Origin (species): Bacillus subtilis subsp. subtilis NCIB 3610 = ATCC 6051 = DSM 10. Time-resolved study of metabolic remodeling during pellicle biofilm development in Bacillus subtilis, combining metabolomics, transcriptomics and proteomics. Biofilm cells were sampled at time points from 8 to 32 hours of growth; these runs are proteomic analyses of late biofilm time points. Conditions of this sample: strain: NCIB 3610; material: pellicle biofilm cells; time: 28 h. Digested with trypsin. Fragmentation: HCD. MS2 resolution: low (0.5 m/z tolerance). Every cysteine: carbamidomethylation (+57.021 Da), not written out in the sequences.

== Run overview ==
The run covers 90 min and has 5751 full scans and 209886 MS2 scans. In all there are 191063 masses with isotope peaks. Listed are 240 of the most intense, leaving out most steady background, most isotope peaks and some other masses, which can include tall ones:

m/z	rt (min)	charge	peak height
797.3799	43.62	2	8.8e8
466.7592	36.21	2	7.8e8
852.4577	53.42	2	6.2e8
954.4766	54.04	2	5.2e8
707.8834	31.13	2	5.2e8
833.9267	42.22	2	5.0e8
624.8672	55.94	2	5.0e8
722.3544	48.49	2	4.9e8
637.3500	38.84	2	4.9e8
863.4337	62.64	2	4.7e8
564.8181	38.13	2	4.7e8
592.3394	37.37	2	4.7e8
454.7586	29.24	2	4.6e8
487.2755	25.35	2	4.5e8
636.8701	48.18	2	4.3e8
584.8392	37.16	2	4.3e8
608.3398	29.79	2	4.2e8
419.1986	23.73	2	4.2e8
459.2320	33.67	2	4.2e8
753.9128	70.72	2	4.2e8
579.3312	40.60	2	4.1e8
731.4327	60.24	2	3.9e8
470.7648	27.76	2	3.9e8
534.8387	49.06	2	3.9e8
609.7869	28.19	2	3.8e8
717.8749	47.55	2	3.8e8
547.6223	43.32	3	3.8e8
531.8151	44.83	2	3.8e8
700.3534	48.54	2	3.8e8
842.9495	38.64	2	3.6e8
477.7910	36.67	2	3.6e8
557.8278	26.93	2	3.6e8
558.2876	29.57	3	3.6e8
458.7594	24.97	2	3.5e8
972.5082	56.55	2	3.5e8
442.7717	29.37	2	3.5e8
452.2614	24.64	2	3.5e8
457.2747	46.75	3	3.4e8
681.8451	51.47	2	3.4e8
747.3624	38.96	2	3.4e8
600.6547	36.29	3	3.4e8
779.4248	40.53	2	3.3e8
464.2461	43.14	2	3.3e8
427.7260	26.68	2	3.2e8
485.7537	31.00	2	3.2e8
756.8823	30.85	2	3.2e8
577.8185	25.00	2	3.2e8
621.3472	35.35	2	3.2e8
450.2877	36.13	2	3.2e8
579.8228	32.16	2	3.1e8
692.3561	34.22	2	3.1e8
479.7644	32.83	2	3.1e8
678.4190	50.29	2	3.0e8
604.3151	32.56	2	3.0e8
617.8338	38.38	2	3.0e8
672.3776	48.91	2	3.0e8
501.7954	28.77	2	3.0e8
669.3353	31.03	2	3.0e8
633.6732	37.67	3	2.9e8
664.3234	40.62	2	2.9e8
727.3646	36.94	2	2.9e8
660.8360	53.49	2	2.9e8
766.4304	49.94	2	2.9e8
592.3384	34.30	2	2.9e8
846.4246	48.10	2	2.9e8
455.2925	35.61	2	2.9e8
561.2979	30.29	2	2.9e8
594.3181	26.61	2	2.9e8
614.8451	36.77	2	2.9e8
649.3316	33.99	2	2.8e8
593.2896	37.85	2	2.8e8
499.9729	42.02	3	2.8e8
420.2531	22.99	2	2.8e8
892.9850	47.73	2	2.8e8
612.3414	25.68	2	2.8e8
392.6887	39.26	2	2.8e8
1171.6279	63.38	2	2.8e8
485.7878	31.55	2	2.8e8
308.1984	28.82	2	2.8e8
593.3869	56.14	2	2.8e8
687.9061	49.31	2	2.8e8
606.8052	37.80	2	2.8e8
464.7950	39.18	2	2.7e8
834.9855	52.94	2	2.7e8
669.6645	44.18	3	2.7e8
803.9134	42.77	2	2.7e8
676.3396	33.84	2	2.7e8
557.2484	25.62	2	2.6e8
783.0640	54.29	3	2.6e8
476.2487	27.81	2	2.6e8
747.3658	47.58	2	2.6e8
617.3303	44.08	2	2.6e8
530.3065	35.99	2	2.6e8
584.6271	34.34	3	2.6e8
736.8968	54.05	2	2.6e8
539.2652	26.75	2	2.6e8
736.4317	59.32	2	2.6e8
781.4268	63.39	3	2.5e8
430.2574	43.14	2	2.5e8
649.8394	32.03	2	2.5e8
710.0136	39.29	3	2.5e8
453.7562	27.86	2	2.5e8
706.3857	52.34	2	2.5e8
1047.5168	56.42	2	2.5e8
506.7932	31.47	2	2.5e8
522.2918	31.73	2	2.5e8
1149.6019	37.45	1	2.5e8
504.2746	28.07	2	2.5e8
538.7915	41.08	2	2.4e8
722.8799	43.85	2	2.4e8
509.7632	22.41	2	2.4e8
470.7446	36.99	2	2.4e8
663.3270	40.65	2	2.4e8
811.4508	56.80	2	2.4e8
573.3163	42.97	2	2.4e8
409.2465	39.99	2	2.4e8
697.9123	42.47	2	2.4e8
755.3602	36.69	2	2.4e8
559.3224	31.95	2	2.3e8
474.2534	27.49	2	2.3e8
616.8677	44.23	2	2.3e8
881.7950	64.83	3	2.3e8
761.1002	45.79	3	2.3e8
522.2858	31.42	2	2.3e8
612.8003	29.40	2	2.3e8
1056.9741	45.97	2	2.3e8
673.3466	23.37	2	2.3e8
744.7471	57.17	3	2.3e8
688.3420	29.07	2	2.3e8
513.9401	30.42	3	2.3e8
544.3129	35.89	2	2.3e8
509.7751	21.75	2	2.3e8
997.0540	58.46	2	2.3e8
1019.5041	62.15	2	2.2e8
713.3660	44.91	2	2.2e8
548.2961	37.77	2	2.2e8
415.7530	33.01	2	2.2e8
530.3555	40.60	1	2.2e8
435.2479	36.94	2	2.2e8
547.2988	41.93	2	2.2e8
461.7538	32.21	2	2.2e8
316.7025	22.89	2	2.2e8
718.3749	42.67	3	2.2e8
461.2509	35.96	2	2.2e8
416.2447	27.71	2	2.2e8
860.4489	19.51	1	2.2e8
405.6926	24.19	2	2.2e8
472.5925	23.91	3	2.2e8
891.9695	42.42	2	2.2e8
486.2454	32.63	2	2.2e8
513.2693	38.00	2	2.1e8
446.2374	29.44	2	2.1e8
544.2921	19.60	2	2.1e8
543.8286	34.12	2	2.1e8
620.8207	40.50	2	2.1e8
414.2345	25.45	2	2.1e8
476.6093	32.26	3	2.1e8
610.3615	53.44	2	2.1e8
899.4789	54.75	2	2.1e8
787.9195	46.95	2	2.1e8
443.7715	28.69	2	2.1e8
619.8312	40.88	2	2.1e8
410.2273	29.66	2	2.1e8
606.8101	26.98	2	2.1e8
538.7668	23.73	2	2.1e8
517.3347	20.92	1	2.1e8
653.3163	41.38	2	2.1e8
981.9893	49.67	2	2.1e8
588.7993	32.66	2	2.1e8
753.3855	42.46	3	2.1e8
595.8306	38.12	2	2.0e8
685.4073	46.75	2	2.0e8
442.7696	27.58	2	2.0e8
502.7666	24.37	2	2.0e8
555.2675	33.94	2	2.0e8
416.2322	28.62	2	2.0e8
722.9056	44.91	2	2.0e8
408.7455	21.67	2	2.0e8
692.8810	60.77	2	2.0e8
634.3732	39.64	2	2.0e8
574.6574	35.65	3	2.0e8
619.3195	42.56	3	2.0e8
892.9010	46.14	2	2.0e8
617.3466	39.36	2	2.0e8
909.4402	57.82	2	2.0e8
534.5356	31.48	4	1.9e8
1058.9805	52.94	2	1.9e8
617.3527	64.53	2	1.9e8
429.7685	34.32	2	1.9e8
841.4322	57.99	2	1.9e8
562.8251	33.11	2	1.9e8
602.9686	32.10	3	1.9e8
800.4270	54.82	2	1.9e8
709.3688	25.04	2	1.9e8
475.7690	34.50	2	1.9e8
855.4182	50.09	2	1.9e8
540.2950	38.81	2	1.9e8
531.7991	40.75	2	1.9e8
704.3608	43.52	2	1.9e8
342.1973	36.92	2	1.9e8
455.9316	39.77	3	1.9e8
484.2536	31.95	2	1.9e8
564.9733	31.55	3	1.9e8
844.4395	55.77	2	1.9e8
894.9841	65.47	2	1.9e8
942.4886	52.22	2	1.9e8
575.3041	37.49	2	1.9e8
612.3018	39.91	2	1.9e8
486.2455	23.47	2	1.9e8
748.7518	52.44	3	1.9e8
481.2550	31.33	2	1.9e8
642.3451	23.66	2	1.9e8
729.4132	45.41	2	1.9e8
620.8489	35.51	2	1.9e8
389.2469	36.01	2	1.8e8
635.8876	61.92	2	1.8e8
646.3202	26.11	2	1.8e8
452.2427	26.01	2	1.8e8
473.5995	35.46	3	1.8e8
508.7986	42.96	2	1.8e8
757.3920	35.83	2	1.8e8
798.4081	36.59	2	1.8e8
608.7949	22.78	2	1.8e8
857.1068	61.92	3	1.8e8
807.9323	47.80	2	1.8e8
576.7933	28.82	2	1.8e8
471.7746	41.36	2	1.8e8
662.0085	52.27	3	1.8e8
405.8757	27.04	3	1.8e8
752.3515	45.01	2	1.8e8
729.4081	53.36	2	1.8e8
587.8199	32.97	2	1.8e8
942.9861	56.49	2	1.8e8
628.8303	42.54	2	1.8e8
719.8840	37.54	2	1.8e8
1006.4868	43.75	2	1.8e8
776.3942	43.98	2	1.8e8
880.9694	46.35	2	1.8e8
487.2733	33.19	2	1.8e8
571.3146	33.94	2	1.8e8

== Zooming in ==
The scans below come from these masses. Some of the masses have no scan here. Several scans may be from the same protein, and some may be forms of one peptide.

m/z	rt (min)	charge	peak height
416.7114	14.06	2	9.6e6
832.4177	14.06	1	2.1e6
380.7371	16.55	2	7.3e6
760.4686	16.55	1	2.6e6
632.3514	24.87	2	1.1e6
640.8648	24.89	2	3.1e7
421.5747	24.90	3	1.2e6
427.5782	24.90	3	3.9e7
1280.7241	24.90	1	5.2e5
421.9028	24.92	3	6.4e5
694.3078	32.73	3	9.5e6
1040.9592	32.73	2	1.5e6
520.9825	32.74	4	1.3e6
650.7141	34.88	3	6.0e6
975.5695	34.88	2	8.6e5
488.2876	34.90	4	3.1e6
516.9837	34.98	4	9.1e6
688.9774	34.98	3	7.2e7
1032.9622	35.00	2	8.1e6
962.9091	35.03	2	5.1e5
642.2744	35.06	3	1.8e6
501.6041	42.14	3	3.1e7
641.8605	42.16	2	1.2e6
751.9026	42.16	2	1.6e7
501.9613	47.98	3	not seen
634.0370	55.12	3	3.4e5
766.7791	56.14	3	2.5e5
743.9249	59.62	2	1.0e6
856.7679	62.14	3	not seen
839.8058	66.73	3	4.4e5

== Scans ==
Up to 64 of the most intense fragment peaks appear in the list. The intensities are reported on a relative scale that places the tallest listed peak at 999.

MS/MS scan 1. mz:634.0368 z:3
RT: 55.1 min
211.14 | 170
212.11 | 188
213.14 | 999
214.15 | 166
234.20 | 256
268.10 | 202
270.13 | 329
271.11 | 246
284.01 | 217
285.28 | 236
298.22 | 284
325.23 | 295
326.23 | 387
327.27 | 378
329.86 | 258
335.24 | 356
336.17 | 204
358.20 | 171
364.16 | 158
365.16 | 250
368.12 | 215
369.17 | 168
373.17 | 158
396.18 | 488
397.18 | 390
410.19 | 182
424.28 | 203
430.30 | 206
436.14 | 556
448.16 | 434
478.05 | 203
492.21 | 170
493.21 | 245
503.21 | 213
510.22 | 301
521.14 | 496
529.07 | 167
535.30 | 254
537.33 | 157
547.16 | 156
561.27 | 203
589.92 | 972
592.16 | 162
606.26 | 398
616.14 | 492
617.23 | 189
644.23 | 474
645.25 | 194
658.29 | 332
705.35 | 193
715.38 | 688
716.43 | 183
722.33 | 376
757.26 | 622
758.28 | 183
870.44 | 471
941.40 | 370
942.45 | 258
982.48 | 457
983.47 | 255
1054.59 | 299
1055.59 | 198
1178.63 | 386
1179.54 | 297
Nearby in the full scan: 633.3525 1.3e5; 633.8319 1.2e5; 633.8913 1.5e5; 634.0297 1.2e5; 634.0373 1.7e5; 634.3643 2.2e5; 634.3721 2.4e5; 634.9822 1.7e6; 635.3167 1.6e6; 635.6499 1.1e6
Annotated peaks:
ion	m/z
y(2) +SK	234.20
y(3) +T	335.24
y(4) +L	448.16
y(5) +I	561.27
y(6) +P	658.29
y(6)(2+)	329.86
y(7) +G	715.38
y(7)(2+)	358.20
y(10) +D(-18.01)GL	982.48
y(10)(2+)	492.21
y(12) +PV	1178.63
y(12)(2+)	589.92
b(2) +IV	213.14
b(4) +NP	424.28
b(5) +L	537.33
b(7) +GQ	722.33
b(7)-NH3	705.35
y(7)+i	716.43
y(10)+i	983.47
y(12)+i	1179.54
Candidate sequences:
1. IVNPLGQPVD(-18.01)GLGPILTSK [85%]

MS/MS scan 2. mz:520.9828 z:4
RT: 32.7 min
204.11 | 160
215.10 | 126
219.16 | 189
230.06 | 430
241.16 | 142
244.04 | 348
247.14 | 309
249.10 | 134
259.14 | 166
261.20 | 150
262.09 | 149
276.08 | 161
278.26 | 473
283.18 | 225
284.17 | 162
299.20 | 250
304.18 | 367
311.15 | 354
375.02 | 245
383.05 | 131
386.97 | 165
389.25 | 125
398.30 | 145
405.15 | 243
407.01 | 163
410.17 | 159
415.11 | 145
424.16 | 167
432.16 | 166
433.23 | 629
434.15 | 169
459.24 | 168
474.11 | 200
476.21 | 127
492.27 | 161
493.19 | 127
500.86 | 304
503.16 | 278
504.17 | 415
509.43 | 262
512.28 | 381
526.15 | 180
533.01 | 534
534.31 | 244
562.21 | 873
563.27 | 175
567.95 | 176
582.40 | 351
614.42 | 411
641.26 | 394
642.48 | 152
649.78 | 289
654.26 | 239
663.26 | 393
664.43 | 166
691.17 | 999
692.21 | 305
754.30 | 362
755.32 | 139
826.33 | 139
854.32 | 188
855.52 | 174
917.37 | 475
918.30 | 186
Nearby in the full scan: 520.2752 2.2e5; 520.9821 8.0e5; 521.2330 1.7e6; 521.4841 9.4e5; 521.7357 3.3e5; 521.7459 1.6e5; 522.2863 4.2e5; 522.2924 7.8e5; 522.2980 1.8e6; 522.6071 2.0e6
Annotated peaks:
ion	m/z
y(2) +HK	284.17
y(3) +N	398.30
y(4) +Q	526.15
y(5) +D	641.26
y(6) +L	754.30
y(7) +Y	917.37
y(7)(2+)	459.24
y(8)(2+) +M(+15.99)	533.01
y(9)(2+) +Y	614.42
b(2) +RF	304.18
b(3) +E	433.23
b(4) +E	562.21
b(5) +E	691.17
b(6) +Y	854.32
b(7)(2+) +Y	509.43
a(2)	276.08
a(3)	405.15
a(6)	826.33
b(3)+i	434.15
b(4)+i	563.27
b(5)+i	692.21
y(6)+i	755.32
y(7)+i	918.30
Candidate sequences:
1. RFEEEYYM(+15.99)YLDQNHK [99%]

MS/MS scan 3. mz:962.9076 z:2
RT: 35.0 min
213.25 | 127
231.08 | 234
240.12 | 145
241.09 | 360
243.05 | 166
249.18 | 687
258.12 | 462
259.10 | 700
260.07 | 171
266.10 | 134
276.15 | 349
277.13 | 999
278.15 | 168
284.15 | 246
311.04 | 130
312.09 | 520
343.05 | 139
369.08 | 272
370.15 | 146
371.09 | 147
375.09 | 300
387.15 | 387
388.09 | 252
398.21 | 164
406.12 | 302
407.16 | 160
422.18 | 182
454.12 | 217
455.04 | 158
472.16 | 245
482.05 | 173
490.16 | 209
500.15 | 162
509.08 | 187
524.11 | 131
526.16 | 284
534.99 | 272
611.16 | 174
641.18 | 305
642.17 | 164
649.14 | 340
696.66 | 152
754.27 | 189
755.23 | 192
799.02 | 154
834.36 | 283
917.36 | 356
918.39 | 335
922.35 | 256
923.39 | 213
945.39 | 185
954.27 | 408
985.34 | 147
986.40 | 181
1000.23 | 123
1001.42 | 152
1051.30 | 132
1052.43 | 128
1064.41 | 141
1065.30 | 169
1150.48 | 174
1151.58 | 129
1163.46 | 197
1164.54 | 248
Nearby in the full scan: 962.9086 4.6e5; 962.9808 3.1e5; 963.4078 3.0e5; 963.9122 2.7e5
Against scan 2, the neutral mass is about 156.10 Da lighter. The peaks in common include scan 2's y(2), y(3), y(4), y(5), y(6) and y(7). Shifted by that mass: scan 2's b(3) to 277.13 (b(2) here), b(4) to 406.12 (b(3) here), b(5) to 534.99 (b(4) here).
Annotated peaks:
ion	m/z
y(2) +HK	284.15
y(3) +N	398.21
y(4) +Q	526.16
y(5) +D	641.18
y(6) +L	754.27
y(7) +Y	917.36
y(8) +M(+15.99)	1064.41
b(2) +FE	277.13
b(3) +E	406.12
b(4) +E	534.99
y(2)-H2O	266.10
b(2)-H2O	259.10
a(2)	249.18
y(5)+i	642.17
Candidate sequences:
1. FEEEYYM(+15.99)YLDQNHK [99%]

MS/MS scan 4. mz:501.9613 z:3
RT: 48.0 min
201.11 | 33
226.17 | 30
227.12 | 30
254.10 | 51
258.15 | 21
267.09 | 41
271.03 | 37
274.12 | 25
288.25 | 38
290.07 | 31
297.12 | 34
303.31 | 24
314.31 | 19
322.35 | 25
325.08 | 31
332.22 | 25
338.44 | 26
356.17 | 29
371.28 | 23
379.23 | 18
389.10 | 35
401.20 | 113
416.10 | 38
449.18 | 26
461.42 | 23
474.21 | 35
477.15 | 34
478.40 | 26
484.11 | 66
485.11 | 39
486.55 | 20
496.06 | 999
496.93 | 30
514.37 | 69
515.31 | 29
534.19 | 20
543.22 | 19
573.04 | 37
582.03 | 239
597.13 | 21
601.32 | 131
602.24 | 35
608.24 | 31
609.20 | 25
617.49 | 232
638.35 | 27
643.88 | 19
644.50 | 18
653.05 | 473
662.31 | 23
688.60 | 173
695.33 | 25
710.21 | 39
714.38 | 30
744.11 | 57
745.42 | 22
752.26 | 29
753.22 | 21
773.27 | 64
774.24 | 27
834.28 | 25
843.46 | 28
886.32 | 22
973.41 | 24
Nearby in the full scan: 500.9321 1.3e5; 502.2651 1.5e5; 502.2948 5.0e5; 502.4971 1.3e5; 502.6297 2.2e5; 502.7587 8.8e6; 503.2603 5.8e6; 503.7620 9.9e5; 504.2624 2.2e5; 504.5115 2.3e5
Annotated peaks:
ion	m/z
y(2) +LR	288.25
y(3) +L	401.20
y(4) +L	514.37
y(5) +S	601.32
y(6) +L	714.38
y(7) +E	843.46
y(9)(2+) +YR	582.03
y(10)(2+) +A	617.49
y(11)(2+) +A	653.05
y(12)(2+) +A	688.60
b(3) +QAA	271.03
b(4)-NH3	325.08
y(4)+i	515.31
y(5)+i	602.24
Candidate sequences:
1. QAAAYRELSLLLR [99%]

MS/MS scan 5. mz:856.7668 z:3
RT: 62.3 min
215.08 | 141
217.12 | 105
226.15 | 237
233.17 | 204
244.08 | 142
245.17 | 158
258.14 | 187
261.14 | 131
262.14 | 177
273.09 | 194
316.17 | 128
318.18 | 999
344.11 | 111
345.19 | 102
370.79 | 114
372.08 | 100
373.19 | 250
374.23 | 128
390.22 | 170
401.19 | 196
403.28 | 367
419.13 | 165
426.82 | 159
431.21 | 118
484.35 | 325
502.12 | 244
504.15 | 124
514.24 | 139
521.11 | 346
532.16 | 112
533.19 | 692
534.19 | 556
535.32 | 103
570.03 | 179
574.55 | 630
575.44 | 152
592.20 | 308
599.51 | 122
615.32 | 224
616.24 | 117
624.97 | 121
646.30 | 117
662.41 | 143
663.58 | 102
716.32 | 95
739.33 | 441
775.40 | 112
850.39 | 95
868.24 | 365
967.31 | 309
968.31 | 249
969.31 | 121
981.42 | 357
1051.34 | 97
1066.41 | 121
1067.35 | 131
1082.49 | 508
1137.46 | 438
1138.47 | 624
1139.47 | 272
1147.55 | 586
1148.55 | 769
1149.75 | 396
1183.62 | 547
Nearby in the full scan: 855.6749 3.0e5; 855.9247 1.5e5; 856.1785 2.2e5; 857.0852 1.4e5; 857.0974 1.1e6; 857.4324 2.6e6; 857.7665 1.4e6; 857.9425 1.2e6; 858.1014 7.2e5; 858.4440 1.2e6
Annotated peaks: no assignments
Candidate sequences: no confident match

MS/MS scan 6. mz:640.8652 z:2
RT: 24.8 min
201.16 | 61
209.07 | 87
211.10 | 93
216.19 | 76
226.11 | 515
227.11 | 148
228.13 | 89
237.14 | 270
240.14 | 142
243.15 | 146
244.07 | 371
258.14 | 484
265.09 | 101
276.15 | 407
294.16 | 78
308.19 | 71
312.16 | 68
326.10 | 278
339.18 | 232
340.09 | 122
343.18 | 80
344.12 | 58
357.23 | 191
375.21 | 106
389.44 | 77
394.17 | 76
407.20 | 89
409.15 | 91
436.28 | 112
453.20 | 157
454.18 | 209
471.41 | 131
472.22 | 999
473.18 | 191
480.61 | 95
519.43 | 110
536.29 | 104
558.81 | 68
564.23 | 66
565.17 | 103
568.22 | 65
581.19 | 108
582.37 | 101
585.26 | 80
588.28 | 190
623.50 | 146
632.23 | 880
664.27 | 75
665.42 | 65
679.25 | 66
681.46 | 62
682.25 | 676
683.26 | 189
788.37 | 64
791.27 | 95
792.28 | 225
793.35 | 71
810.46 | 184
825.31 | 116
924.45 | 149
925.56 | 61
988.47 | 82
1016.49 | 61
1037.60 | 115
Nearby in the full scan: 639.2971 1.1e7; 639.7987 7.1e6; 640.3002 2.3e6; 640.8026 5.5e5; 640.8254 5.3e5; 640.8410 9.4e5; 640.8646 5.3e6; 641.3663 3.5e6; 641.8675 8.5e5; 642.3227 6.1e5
Annotated peaks:
ion	m/z
y(2) +EK	276.15
y(3) +V	375.21
y(4) +P	472.22
y(5) +L	585.26
y(6) +P	682.25
y(7) +K	810.46
y(8) +N	924.45
y(9) +L	1037.60
y(9)(2+)	519.43
b(2) +QD	244.07
b(3) +L	357.23
b(4) +N	471.41
y(2)-H2O	258.14
y(6)-H2O	664.27
b(2)-H2O	226.11
b(3)-H2O	339.18
b(4)-H2O	453.20
b(5)-H2O	581.19
b(6)-NH3	679.25
b(7)-H2O	791.27
b(9)-NH3	988.47
a(2)	216.19
precursor-H2O(2+)	632.23
y(4)+i	473.18
y(6)+i	683.26
y(8)+i	925.56
Candidate sequences:
1. QDLNKPLPVEK [99%]

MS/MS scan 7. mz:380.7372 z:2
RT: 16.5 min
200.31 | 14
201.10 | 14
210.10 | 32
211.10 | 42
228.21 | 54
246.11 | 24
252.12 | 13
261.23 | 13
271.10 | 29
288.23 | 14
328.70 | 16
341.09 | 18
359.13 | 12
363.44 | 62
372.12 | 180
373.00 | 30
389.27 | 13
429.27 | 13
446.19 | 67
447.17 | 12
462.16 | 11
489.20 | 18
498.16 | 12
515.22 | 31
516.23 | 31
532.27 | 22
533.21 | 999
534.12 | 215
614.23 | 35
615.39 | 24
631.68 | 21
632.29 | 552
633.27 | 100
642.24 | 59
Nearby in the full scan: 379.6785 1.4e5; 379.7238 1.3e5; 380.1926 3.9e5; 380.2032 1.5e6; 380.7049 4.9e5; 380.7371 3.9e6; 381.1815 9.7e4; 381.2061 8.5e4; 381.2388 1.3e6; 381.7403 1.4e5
Annotated peaks:
ion	m/z
y(4)	446.19
y(5) +S	533.21
y(6) +V	632.29
y(2)-NH3	271.10
y(5)-H2O	515.22
y(6)-H2O	614.23
b(2)-H2O	210.10
b(2)-NH3	211.10
y(4)+i	447.17
y(5)+i	534.12
y(6)+i	633.27
Candidate sequences:
1. KVSGTLR [99%]

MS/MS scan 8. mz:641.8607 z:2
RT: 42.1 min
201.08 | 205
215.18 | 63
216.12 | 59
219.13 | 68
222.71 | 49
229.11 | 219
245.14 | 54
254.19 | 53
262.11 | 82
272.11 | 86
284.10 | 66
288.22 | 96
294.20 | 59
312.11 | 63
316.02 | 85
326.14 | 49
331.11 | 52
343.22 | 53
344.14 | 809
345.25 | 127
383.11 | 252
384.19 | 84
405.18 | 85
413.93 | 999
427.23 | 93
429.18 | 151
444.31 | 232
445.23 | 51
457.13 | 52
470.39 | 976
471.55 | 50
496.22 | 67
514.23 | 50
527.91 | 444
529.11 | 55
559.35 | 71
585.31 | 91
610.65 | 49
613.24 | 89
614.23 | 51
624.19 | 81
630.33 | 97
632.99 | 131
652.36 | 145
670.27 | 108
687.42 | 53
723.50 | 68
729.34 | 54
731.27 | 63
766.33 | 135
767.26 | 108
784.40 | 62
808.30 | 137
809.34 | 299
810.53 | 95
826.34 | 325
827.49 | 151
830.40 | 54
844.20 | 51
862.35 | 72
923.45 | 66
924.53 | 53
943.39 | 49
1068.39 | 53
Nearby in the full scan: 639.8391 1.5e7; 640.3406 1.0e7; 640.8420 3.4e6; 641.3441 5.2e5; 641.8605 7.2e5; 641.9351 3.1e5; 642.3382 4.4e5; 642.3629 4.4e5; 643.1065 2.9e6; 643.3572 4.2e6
Annotated peaks:
ion	m/z
y(2) +RR	331.11
y(3) +I	444.31
y(4) +D	559.35
y(5) +A	630.33
y(6) +V	729.34
y(7) +P	826.34
y(7)(2+)	413.93
y(8)(2+) +I	470.39
y(9)(2+) +D	527.91
y(10)(2+) +D	585.31
b(2) +LD	229.11
b(3) +D	344.14
b(4) +I	457.13
y(3)-NH3	427.23
y(5)-NH3	613.24
b(3)-H2O	326.14
a(2)	201.08
a(4)	429.18
a(3) or y(5)(2+)	316.02
precursor-H2O(2+)	632.99
y(3)+i	445.23
y(7)+i	827.49
Candidate sequences:
1. LDDIPVADIRR [99%]

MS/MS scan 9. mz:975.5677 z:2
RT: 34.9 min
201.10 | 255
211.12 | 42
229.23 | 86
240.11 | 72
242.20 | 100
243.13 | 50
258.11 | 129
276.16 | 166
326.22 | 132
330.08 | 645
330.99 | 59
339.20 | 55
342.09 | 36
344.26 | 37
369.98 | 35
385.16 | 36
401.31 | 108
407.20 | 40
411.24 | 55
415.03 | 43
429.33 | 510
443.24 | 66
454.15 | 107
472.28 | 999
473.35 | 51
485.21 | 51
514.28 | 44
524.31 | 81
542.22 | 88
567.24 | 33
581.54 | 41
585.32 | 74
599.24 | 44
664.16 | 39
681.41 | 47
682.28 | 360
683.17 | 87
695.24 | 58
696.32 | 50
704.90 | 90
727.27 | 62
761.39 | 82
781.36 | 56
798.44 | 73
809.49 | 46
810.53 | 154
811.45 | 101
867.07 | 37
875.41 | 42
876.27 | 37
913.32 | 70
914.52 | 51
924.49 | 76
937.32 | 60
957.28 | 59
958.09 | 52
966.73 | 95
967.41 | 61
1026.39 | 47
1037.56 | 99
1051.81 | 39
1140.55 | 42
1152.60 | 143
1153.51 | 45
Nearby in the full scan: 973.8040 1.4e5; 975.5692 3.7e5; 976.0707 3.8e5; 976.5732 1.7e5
Compared with scan 6, this peptide measures about 669.40 Da heavier. Recurring here: that scan's y(2), y(4), y(5), y(6), y(7), y(8) and y(9). Shifted by that mass: scan 6's b(2) to 913.32 (b(8) here), b(4) to 1140.55 (b(10) here).
Annotated peaks:
ion	m/z
y(2) +EK	276.16
y(4) +PV	472.28
y(5) +L	585.32
y(6) +P	682.28
y(7) +K	810.53
y(8) +N	924.49
y(9) +L	1037.56
y(10) +D	1152.60
y(12)(2+) +KQ	704.90
y(13)(2+) +L	761.39
b(2) +TV	201.10
b(3) +E	330.08
b(4) +V	429.33
b(5) +L	542.22
b(7) +KQ	798.44
b(8) +D	913.32
b(10) +LN	1140.55
y(2)-H2O	258.11
y(5)-H2O	567.24
b(4)-H2O	411.24
b(5)-H2O	524.31
b(7)-NH3	781.36
a(4)	401.31
a(5)	514.28
precursor-H2O(2+)	966.73
y(4)+i	473.35
y(6)+i	683.17
y(7)+i	811.45
y(10)+i	1153.51
Candidate sequences:
1. TVEVLKQDLNKPLPVEK [99%]

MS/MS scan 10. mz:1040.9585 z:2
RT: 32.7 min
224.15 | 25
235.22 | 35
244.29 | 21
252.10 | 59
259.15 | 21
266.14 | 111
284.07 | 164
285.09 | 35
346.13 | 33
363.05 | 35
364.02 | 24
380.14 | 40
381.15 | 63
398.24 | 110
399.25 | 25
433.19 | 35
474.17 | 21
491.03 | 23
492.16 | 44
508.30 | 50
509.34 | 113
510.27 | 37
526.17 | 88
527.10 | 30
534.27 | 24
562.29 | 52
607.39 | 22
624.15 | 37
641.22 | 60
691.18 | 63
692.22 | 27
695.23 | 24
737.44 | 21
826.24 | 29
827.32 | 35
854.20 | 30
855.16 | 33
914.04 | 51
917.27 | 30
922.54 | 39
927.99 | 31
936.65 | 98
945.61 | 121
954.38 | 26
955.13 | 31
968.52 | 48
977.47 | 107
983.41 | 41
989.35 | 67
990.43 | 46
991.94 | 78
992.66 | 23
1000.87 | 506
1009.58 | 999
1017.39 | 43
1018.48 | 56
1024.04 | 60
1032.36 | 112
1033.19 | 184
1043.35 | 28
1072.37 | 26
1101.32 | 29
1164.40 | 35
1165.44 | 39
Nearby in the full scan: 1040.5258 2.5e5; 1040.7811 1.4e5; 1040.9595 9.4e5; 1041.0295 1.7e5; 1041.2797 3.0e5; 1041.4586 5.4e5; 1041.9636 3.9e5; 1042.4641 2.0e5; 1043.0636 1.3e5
Same neutral mass as scan 2, at another charge and at about the same time. Shared peaks include that scan's b(4), b(5), b(6), b(7)(2+), y(2), y(3), y(4) and y(5).
Annotated peaks:
ion	m/z
y(2) +HK	284.07
y(3) +N	398.24
y(4) +Q	526.17
y(5) +D	641.22
b(3) +RFE	433.19
b(4) +E	562.29
b(5) +E	691.18
b(6) +Y	854.20
b(7) +Y	1017.39
b(7)(2+)	509.34
b(8) +M(+15.99)	1164.40
y(2)-H2O	266.14
y(3)-H2O	380.14
y(3)-NH3	381.15
y(5)-NH3	624.15
a(4)	534.27
a(6)	826.24
a(7)	989.35
y(3)+i	399.25
y(4)+i	527.10
b(5)+i	692.22
Candidate sequences:
1. RFEEEYYM(+15.99)YLDQNHK [99%]

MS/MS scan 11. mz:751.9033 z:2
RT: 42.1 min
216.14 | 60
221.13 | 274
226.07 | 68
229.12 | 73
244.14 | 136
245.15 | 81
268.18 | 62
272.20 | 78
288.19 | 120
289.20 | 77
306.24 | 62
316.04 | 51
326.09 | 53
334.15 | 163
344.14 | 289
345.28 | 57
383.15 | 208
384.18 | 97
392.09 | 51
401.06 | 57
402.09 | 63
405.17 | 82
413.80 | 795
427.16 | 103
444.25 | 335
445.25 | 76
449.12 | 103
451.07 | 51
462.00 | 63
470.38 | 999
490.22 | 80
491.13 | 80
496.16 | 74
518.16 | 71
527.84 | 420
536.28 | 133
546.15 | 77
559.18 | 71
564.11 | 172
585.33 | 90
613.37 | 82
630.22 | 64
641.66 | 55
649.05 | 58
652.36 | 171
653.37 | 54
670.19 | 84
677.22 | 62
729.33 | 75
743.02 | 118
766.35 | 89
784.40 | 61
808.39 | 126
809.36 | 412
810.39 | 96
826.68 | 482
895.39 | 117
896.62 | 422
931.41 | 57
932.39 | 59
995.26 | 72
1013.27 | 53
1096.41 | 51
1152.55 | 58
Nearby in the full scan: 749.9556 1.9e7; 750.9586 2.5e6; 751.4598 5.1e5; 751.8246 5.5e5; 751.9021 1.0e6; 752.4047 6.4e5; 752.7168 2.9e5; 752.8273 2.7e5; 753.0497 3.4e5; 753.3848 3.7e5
Relative to scan 8, this peptide measures about 220.09 Da heavier. The two peak together, so the shorter may have broken off the longer in the ion source. Shared peaks include that scan's y(4), y(5), y(6), y(7), y(7)(2+), y(8)(2+), y(9)(2+) and y(10)(2+). Shifted by that mass: that scan's b(2) to 449.12 (b(4) here), b(3) to 564.11 (b(5) here), b(4) to 677.22 (b(6) here).
Annotated peaks:
ion	m/z
y(3) +IRR	444.25
y(4) +D	559.18
y(5) +A	630.22
y(6) +V	729.33
y(7) +P	826.68
y(7)(2+)	413.80
y(8)(2+) +I	470.38
y(9)(2+) +D	527.84
y(10)(2+) +D	585.33
b(2) +GY	221.13
b(3) +L	334.15
b(4) +D	449.12
b(5) +D	564.11
b(6) +I	677.22
y(3)-NH3	427.16
y(5)-NH3	613.37
y(7)-H2O	808.39
y(10)-NH3	1152.55
b(3)-H2O	316.04
b(5)-H2O	546.15
a(3)	306.24
a(5)	536.28
precursor-H2O(2+)	743.02
y(3)+i	445.25
Candidate sequences:
1. GYLDDIPVADIRR [99%]

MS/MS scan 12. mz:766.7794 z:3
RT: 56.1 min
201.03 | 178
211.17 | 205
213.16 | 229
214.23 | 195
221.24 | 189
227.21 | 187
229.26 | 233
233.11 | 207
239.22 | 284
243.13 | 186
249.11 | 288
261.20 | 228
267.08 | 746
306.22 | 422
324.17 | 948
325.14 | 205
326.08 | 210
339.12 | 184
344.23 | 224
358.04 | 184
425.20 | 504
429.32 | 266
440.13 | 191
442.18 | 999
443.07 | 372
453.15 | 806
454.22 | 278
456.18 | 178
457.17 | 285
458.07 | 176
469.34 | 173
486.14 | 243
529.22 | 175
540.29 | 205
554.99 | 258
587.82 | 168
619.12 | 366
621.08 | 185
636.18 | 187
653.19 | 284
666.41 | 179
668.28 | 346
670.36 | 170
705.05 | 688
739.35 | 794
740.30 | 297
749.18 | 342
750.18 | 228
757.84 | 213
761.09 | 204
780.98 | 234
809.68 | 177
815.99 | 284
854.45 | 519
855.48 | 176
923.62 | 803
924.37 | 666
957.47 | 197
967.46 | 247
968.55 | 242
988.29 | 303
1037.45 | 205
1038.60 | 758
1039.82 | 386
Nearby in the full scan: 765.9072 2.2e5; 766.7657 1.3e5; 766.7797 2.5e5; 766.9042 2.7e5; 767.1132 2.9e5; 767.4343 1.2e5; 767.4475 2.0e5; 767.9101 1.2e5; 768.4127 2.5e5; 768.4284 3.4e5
Annotated peaks:
ion	m/z
y(4)	442.18
y(6) +LI	668.28
y(7) +A	739.35
y(8) +D	854.45
y(9) +I	967.46
y(10) +A	1038.60
y(11)(2+) +K(+70.04)	619.12
y(17)(2+)	923.62
y(18)(2+) +E	988.29
y(19)(3+) +H	705.05
b(3) +SVH	324.17
b(4) +E	453.15
b(4)(2+)	227.21
b(15)(2+)	815.99
y(4)-NH3 or a(4)	425.20
b(12)(2+) or y(12)-H2O(2+)	666.41
y(4)+i	443.07
b(4)+i	454.22
y(7)+i	740.30
y(8)+i	855.48
Candidate sequences:
1. SVHEPLQTGIK(+70.04)AIDALIPIGR [80%]

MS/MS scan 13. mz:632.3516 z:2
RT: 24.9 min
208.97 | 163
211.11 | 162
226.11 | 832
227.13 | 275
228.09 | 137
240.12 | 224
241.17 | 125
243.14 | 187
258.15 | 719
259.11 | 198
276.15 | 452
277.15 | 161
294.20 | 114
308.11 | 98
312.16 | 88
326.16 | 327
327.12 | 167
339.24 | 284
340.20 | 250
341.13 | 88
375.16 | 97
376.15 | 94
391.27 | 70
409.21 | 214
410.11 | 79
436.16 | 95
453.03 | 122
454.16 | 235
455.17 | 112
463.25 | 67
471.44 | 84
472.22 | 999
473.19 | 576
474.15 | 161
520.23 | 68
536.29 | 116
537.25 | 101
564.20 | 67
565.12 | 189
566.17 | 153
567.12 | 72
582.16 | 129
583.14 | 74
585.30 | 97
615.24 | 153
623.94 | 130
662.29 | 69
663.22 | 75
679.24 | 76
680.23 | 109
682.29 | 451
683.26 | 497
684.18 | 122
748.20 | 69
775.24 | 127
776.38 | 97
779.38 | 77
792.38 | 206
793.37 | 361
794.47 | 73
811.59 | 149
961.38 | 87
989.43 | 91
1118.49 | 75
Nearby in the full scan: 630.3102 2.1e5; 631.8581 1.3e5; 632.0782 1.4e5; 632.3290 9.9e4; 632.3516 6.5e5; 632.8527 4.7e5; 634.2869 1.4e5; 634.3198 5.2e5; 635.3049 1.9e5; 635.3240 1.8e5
Against scan 6, this peptide measures about 17.03 Da lighter. The peaks in common include that scan's y(2), y(3), y(4), y(5) and y(6). Moved by the same mass: that scan's b(4) to 454.16.
Annotated peaks:
ion	m/z
y(2) +EK	276.15
y(3) +V	375.16
y(4) +P	472.22
y(5) +L	585.30
y(6) +P	682.29
y(8)(2+) +NK	463.25
b(4)	454.16
b(5) +K	582.16
b(6) +P	679.24
b(7) +L	792.38
y(2)-H2O	258.15
b(2)-H2O	208.97
b(4)-H2O	436.16
b(5)-H2O	564.20
b(6)-NH3	662.29
a(3)	312.16
Candidate sequences:
1. (-17.03)-QDLNKPLPVEK [99%]

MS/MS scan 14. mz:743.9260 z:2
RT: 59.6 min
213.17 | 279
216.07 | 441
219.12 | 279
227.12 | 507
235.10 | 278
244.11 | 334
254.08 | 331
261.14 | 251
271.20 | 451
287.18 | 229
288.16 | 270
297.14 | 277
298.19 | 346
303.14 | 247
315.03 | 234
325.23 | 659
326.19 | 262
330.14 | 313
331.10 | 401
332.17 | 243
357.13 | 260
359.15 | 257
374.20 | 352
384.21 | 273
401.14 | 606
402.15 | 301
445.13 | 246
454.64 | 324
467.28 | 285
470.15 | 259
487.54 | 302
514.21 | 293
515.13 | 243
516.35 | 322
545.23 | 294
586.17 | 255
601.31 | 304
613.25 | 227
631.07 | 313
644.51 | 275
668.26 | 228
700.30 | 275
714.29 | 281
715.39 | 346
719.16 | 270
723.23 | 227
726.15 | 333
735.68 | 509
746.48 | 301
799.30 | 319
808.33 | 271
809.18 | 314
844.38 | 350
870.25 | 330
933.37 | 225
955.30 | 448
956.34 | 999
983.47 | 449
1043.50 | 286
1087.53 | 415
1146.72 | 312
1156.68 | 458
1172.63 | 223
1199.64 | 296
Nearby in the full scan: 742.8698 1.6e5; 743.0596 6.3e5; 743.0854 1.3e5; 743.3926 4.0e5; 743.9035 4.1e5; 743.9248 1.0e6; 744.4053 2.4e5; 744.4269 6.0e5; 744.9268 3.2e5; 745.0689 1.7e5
Compared with scan 4, this peptide measures about 17.02 Da lighter. Recurring here: scan 4's y(2), y(3), y(4), y(5) and y(6). Shifted by that mass: that scan's b(3) to 254.08.
Annotated peaks:
ion	m/z
y(2) +LR	288.16
y(3) +L	401.14
y(4) +L	514.21
y(5) +S	601.31
y(6) +L	714.29
b(3) +(-17.03)-QAA	254.08
b(4) +A	325.23
b(11)	1199.64
y(3)-NH3	384.21
b(5)-H2O	470.15
a(4)	297.14
Candidate sequences:
1. (-17.03)-QAAAYRELSLLLR [98%]

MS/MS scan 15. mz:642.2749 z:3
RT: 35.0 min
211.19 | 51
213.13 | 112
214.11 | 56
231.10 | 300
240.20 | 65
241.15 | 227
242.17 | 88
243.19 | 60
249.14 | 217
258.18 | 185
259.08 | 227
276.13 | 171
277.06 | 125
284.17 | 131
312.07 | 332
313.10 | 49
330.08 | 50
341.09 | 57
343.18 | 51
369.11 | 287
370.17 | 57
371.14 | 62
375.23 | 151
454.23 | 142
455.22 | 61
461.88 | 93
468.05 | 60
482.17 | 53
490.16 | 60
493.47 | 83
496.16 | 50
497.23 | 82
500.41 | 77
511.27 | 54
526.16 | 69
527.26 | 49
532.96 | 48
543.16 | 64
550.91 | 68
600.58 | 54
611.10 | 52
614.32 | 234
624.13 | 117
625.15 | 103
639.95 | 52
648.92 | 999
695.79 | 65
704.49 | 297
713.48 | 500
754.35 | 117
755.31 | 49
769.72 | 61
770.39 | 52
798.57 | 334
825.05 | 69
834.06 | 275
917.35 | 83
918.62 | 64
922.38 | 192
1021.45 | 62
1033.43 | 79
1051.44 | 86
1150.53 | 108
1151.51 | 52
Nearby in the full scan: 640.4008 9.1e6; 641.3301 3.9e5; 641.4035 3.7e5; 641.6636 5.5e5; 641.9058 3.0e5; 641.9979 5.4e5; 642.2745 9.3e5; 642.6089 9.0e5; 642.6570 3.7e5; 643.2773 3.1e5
Same neutral mass as scan 3, at another charge and at about the same time. Recurring here: scan 3's y(2), y(4), y(6) and y(7).
Annotated peaks:
ion	m/z
y(2) +HK	284.17
y(4) +QN	526.16
y(6) +LD	754.35
y(7) +Y	917.35
y(8)(2+) +M(+15.99)	532.96
y(9)(2+) +Y	614.32
y(10)(2+) +Y	695.79
y(12)(2+) +EE	825.05
b(2)-H2O	259.08
a(2)	249.14
Candidate sequences:
1. FEEEYYM(+15.99)YLDQNHK [99%]

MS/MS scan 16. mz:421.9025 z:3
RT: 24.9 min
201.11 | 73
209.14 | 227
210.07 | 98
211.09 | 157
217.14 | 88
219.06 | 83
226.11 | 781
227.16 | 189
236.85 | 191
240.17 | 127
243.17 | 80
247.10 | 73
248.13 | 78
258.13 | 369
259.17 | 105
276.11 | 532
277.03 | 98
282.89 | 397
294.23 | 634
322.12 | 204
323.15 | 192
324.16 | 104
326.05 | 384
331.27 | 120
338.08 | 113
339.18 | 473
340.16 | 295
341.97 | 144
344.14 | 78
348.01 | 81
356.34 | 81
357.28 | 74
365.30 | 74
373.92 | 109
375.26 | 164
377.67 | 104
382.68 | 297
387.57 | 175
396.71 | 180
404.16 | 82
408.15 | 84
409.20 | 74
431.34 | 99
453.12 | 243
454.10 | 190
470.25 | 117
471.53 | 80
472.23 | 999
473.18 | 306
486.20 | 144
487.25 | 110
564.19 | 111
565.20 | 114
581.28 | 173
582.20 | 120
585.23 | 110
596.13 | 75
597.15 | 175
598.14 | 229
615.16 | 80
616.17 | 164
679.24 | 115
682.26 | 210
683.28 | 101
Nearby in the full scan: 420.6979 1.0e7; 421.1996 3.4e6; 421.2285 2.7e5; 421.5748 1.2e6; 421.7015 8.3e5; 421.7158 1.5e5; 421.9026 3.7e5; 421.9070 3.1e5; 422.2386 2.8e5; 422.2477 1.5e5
Same neutral mass as scan 13, in a different charge state and at about the same time. Shared peaks include that scan's b(6), y(2), y(3), y(4), y(5) and y(6).
Annotated peaks:
ion	m/z
y(2) +EK	276.11
y(3) +V	375.26
y(4) +P	472.23
y(5) +L	585.23
y(6) +P	682.26
y(6)(2+)	341.97
b(6)	679.24
b(3)-H2O	322.12
b(7)(2+) or y(7)-H2O(2+)	396.71
y(4)+i	473.18
y(6)+i	683.28
Candidate sequences:
1. (-17.03)-QDLNKPLPVEK [99%]

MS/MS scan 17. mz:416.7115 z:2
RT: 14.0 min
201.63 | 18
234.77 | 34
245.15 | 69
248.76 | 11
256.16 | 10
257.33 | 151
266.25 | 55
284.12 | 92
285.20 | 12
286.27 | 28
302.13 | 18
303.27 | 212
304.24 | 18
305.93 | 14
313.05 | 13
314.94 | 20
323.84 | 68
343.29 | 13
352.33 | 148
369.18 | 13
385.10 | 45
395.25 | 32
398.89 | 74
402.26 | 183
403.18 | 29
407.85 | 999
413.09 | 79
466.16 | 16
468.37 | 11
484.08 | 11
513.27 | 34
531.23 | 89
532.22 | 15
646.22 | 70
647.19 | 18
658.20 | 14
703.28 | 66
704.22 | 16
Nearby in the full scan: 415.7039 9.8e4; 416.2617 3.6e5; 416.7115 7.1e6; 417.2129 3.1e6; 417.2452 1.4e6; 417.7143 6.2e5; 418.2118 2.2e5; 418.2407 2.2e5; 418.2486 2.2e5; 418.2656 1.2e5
Annotated peaks:
ion	m/z
y(2) +KR	303.27
y(3) +V	402.26
y(4) +E	531.23
y(4)(2+)	266.25
y(5) +D	646.22
y(5)(2+)	323.84
y(6) +G	703.28
y(6)(2+)	352.33
y(2)-NH3	286.27
y(3)-NH3	385.10
y(4)-H2O	513.27
y(4)-H2O(2+)	257.33
b(3)-H2O	284.12
b(4)-H2O	413.09
precursor-H2O(2+)	407.85
y(4)+i	532.22
y(5)+i	647.19
y(6)+i	704.22
Candidate sequences:
1. EGDEVKR [99%]

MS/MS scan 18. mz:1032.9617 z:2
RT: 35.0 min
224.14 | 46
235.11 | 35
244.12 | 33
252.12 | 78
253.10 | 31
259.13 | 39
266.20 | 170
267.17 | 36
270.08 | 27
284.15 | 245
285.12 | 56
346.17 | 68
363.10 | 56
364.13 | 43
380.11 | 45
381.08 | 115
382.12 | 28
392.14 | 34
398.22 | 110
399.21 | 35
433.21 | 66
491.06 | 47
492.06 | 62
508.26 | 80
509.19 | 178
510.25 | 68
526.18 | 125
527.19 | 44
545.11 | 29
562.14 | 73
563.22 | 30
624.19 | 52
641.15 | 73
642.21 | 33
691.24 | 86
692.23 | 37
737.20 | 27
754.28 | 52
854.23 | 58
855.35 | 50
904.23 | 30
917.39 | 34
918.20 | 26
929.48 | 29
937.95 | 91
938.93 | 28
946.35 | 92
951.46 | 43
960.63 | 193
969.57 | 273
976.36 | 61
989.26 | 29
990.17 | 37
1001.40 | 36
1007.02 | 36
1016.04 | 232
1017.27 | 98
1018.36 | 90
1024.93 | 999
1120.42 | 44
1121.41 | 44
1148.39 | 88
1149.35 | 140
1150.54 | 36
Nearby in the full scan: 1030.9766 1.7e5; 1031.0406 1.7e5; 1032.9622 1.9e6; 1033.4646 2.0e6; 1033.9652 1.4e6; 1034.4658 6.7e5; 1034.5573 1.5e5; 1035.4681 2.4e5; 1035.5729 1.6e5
Against scan 2, this peptide measures about 15.99 Da lighter. Recurring here: that scan's b(5), b(6), y(2), y(3), y(4), y(5), y(6) and y(7).
Annotated peaks:
ion	m/z
y(2) +HK	284.15
y(3) +N	398.22
y(4) +Q	526.18
y(5) +D	641.15
y(6) +L	754.28
y(7) +Y	917.39
b(3) +RFE	433.21
b(4) +E	562.14
b(5) +E	691.24
b(6) +Y	854.23
b(8) +YM	1148.39
y(2)-H2O	266.20
y(3)-H2O	380.11
y(3)-NH3	381.08
y(4)-H2O	508.26
y(5)-NH3	624.19
y(6)-NH3	737.20
b(4)-NH3	545.11
a(8)	1120.42
y(4)-NH3 or b(7)(2+)	509.19
precursor-NH3(2+)	1024.93
y(3)-NH3+i	382.12
y(3)+i	399.21
y(4)+i	527.19
b(4)+i	563.22
y(5)+i	642.21
b(5)+i	692.23
Candidate sequences:
1. RFEEEYYMYLDQNHK [99%]

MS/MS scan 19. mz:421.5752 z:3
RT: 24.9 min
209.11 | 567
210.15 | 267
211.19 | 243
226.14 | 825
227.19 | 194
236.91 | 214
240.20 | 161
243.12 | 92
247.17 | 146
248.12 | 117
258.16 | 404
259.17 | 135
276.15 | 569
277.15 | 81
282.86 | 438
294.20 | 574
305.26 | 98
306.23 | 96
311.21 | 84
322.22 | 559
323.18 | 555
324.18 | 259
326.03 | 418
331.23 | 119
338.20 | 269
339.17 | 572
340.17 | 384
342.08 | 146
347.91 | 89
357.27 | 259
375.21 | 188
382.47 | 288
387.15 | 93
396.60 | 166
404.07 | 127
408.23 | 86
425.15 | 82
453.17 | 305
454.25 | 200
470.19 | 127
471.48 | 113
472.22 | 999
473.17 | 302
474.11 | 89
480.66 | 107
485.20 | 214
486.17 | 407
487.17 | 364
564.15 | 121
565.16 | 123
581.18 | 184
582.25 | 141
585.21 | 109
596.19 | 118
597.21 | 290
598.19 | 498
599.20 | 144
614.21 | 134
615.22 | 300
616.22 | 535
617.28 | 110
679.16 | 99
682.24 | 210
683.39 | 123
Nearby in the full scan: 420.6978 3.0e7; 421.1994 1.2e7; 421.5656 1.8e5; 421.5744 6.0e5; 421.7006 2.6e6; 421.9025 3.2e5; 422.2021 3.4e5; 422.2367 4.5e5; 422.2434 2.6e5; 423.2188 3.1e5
Against scan 6, the neutral mass is about 18.01 Da lighter. Shared peaks include that scan's y(2), y(3) and y(4). Shifted by that mass: scan 6's b(2) to 226.14, b(3) to 339.17, b(4) to 453.17.
Annotated peaks:
ion	m/z
y(2) +EK	276.15
y(3) +V	375.21
y(4) +P	472.22
b(2) +QD(-18.01)	226.14
b(3) +L	339.17
b(4) +N	453.17
a(3)	311.21
y(4)+i	473.17
Candidate sequences:
1. QD(-18.01)LNKPLPVEK [85%]

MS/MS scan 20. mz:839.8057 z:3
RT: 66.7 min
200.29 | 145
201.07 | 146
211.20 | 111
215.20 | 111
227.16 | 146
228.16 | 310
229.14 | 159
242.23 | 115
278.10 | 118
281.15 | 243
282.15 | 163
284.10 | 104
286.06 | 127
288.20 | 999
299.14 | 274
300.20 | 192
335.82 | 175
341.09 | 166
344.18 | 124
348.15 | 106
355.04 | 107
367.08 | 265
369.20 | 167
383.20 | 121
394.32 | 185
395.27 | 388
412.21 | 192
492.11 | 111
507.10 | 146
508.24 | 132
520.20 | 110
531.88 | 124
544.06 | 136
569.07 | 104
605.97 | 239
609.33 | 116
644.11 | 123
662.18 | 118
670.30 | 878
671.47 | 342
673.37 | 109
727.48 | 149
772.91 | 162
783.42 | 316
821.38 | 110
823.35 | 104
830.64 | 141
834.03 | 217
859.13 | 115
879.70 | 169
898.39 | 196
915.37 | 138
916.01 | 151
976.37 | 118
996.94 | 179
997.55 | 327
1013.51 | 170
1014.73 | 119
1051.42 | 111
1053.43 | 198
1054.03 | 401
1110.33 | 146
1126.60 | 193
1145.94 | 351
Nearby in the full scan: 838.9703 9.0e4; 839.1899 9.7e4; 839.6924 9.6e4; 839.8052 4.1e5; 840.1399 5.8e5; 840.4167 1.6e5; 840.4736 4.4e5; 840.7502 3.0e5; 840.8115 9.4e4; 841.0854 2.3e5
Annotated peaks: no assignments
Candidate sequences: not identified

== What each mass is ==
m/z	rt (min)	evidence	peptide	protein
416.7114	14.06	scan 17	EGDEVKR	atpA
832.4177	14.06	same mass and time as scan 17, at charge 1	EGDEVKR	atpA
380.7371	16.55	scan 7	KVSGTLR	atpA
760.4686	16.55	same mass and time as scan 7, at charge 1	KVSGTLR	atpA
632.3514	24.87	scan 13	(-17.03)-QDLNKPLPVEK	atpA
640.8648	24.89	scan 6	QDLNKPLPVEK	atpA
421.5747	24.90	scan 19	QD(-18.01)LNKPLPVEK	atpA
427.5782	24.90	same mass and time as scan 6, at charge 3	QDLNKPLPVEK	atpA
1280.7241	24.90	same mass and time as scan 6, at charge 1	QDLNKPLPVEK	atpA
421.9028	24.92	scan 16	(-17.03)-QDLNKPLPVEK	atpA
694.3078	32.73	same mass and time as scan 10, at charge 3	RFEEEYYM(+15.99)YLDQNHK	atpA
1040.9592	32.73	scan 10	RFEEEYYM(+15.99)YLDQNHK	atpA
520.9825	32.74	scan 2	RFEEEYYM(+15.99)YLDQNHK	atpA
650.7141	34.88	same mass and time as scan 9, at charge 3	TVEVLKQDLNKPLPVEK	atpA
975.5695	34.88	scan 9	TVEVLKQDLNKPLPVEK	atpA
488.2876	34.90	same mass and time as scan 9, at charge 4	TVEVLKQDLNKPLPVEK	atpA
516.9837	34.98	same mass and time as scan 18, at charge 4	RFEEEYYMYLDQNHK	atpA
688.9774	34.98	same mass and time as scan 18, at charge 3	RFEEEYYMYLDQNHK	atpA
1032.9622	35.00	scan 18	RFEEEYYMYLDQNHK	atpA
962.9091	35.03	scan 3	FEEEYYM(+15.99)YLDQNHK	atpA
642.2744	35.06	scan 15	FEEEYYM(+15.99)YLDQNHK	atpA
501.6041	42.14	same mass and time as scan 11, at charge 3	GYLDDIPVADIRR	atpA
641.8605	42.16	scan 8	LDDIPVADIRR	atpA
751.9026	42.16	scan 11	GYLDDIPVADIRR	atpA
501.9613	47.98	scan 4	QAAAYRELSLLLR	atpA
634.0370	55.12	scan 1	IVNPLGQPVD(-18.01)GLGPILTSK	atpA
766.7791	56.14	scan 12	SVHEPLQTGIK(+70.04)AIDALIPIGR (uncertain)	atpA, if the peptide is right
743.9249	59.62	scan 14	(-17.03)-QAAAYRELSLLLR	atpA
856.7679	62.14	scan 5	unknown	-
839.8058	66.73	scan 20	unknown	-

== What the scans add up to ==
- Scans 1, 2, 3, 4, 6, 7, 8, 9, 10, 11, 13, 14, 15, 16, 17, 18 and 19: 10 peptides of ATP synthase subunit alpha (atpA, P37808). These scans cover residues 84-90, 107-125, 266-278, 377-383, 416-432 and 443-469 of its 502 residues. Scan 12 may belong here too.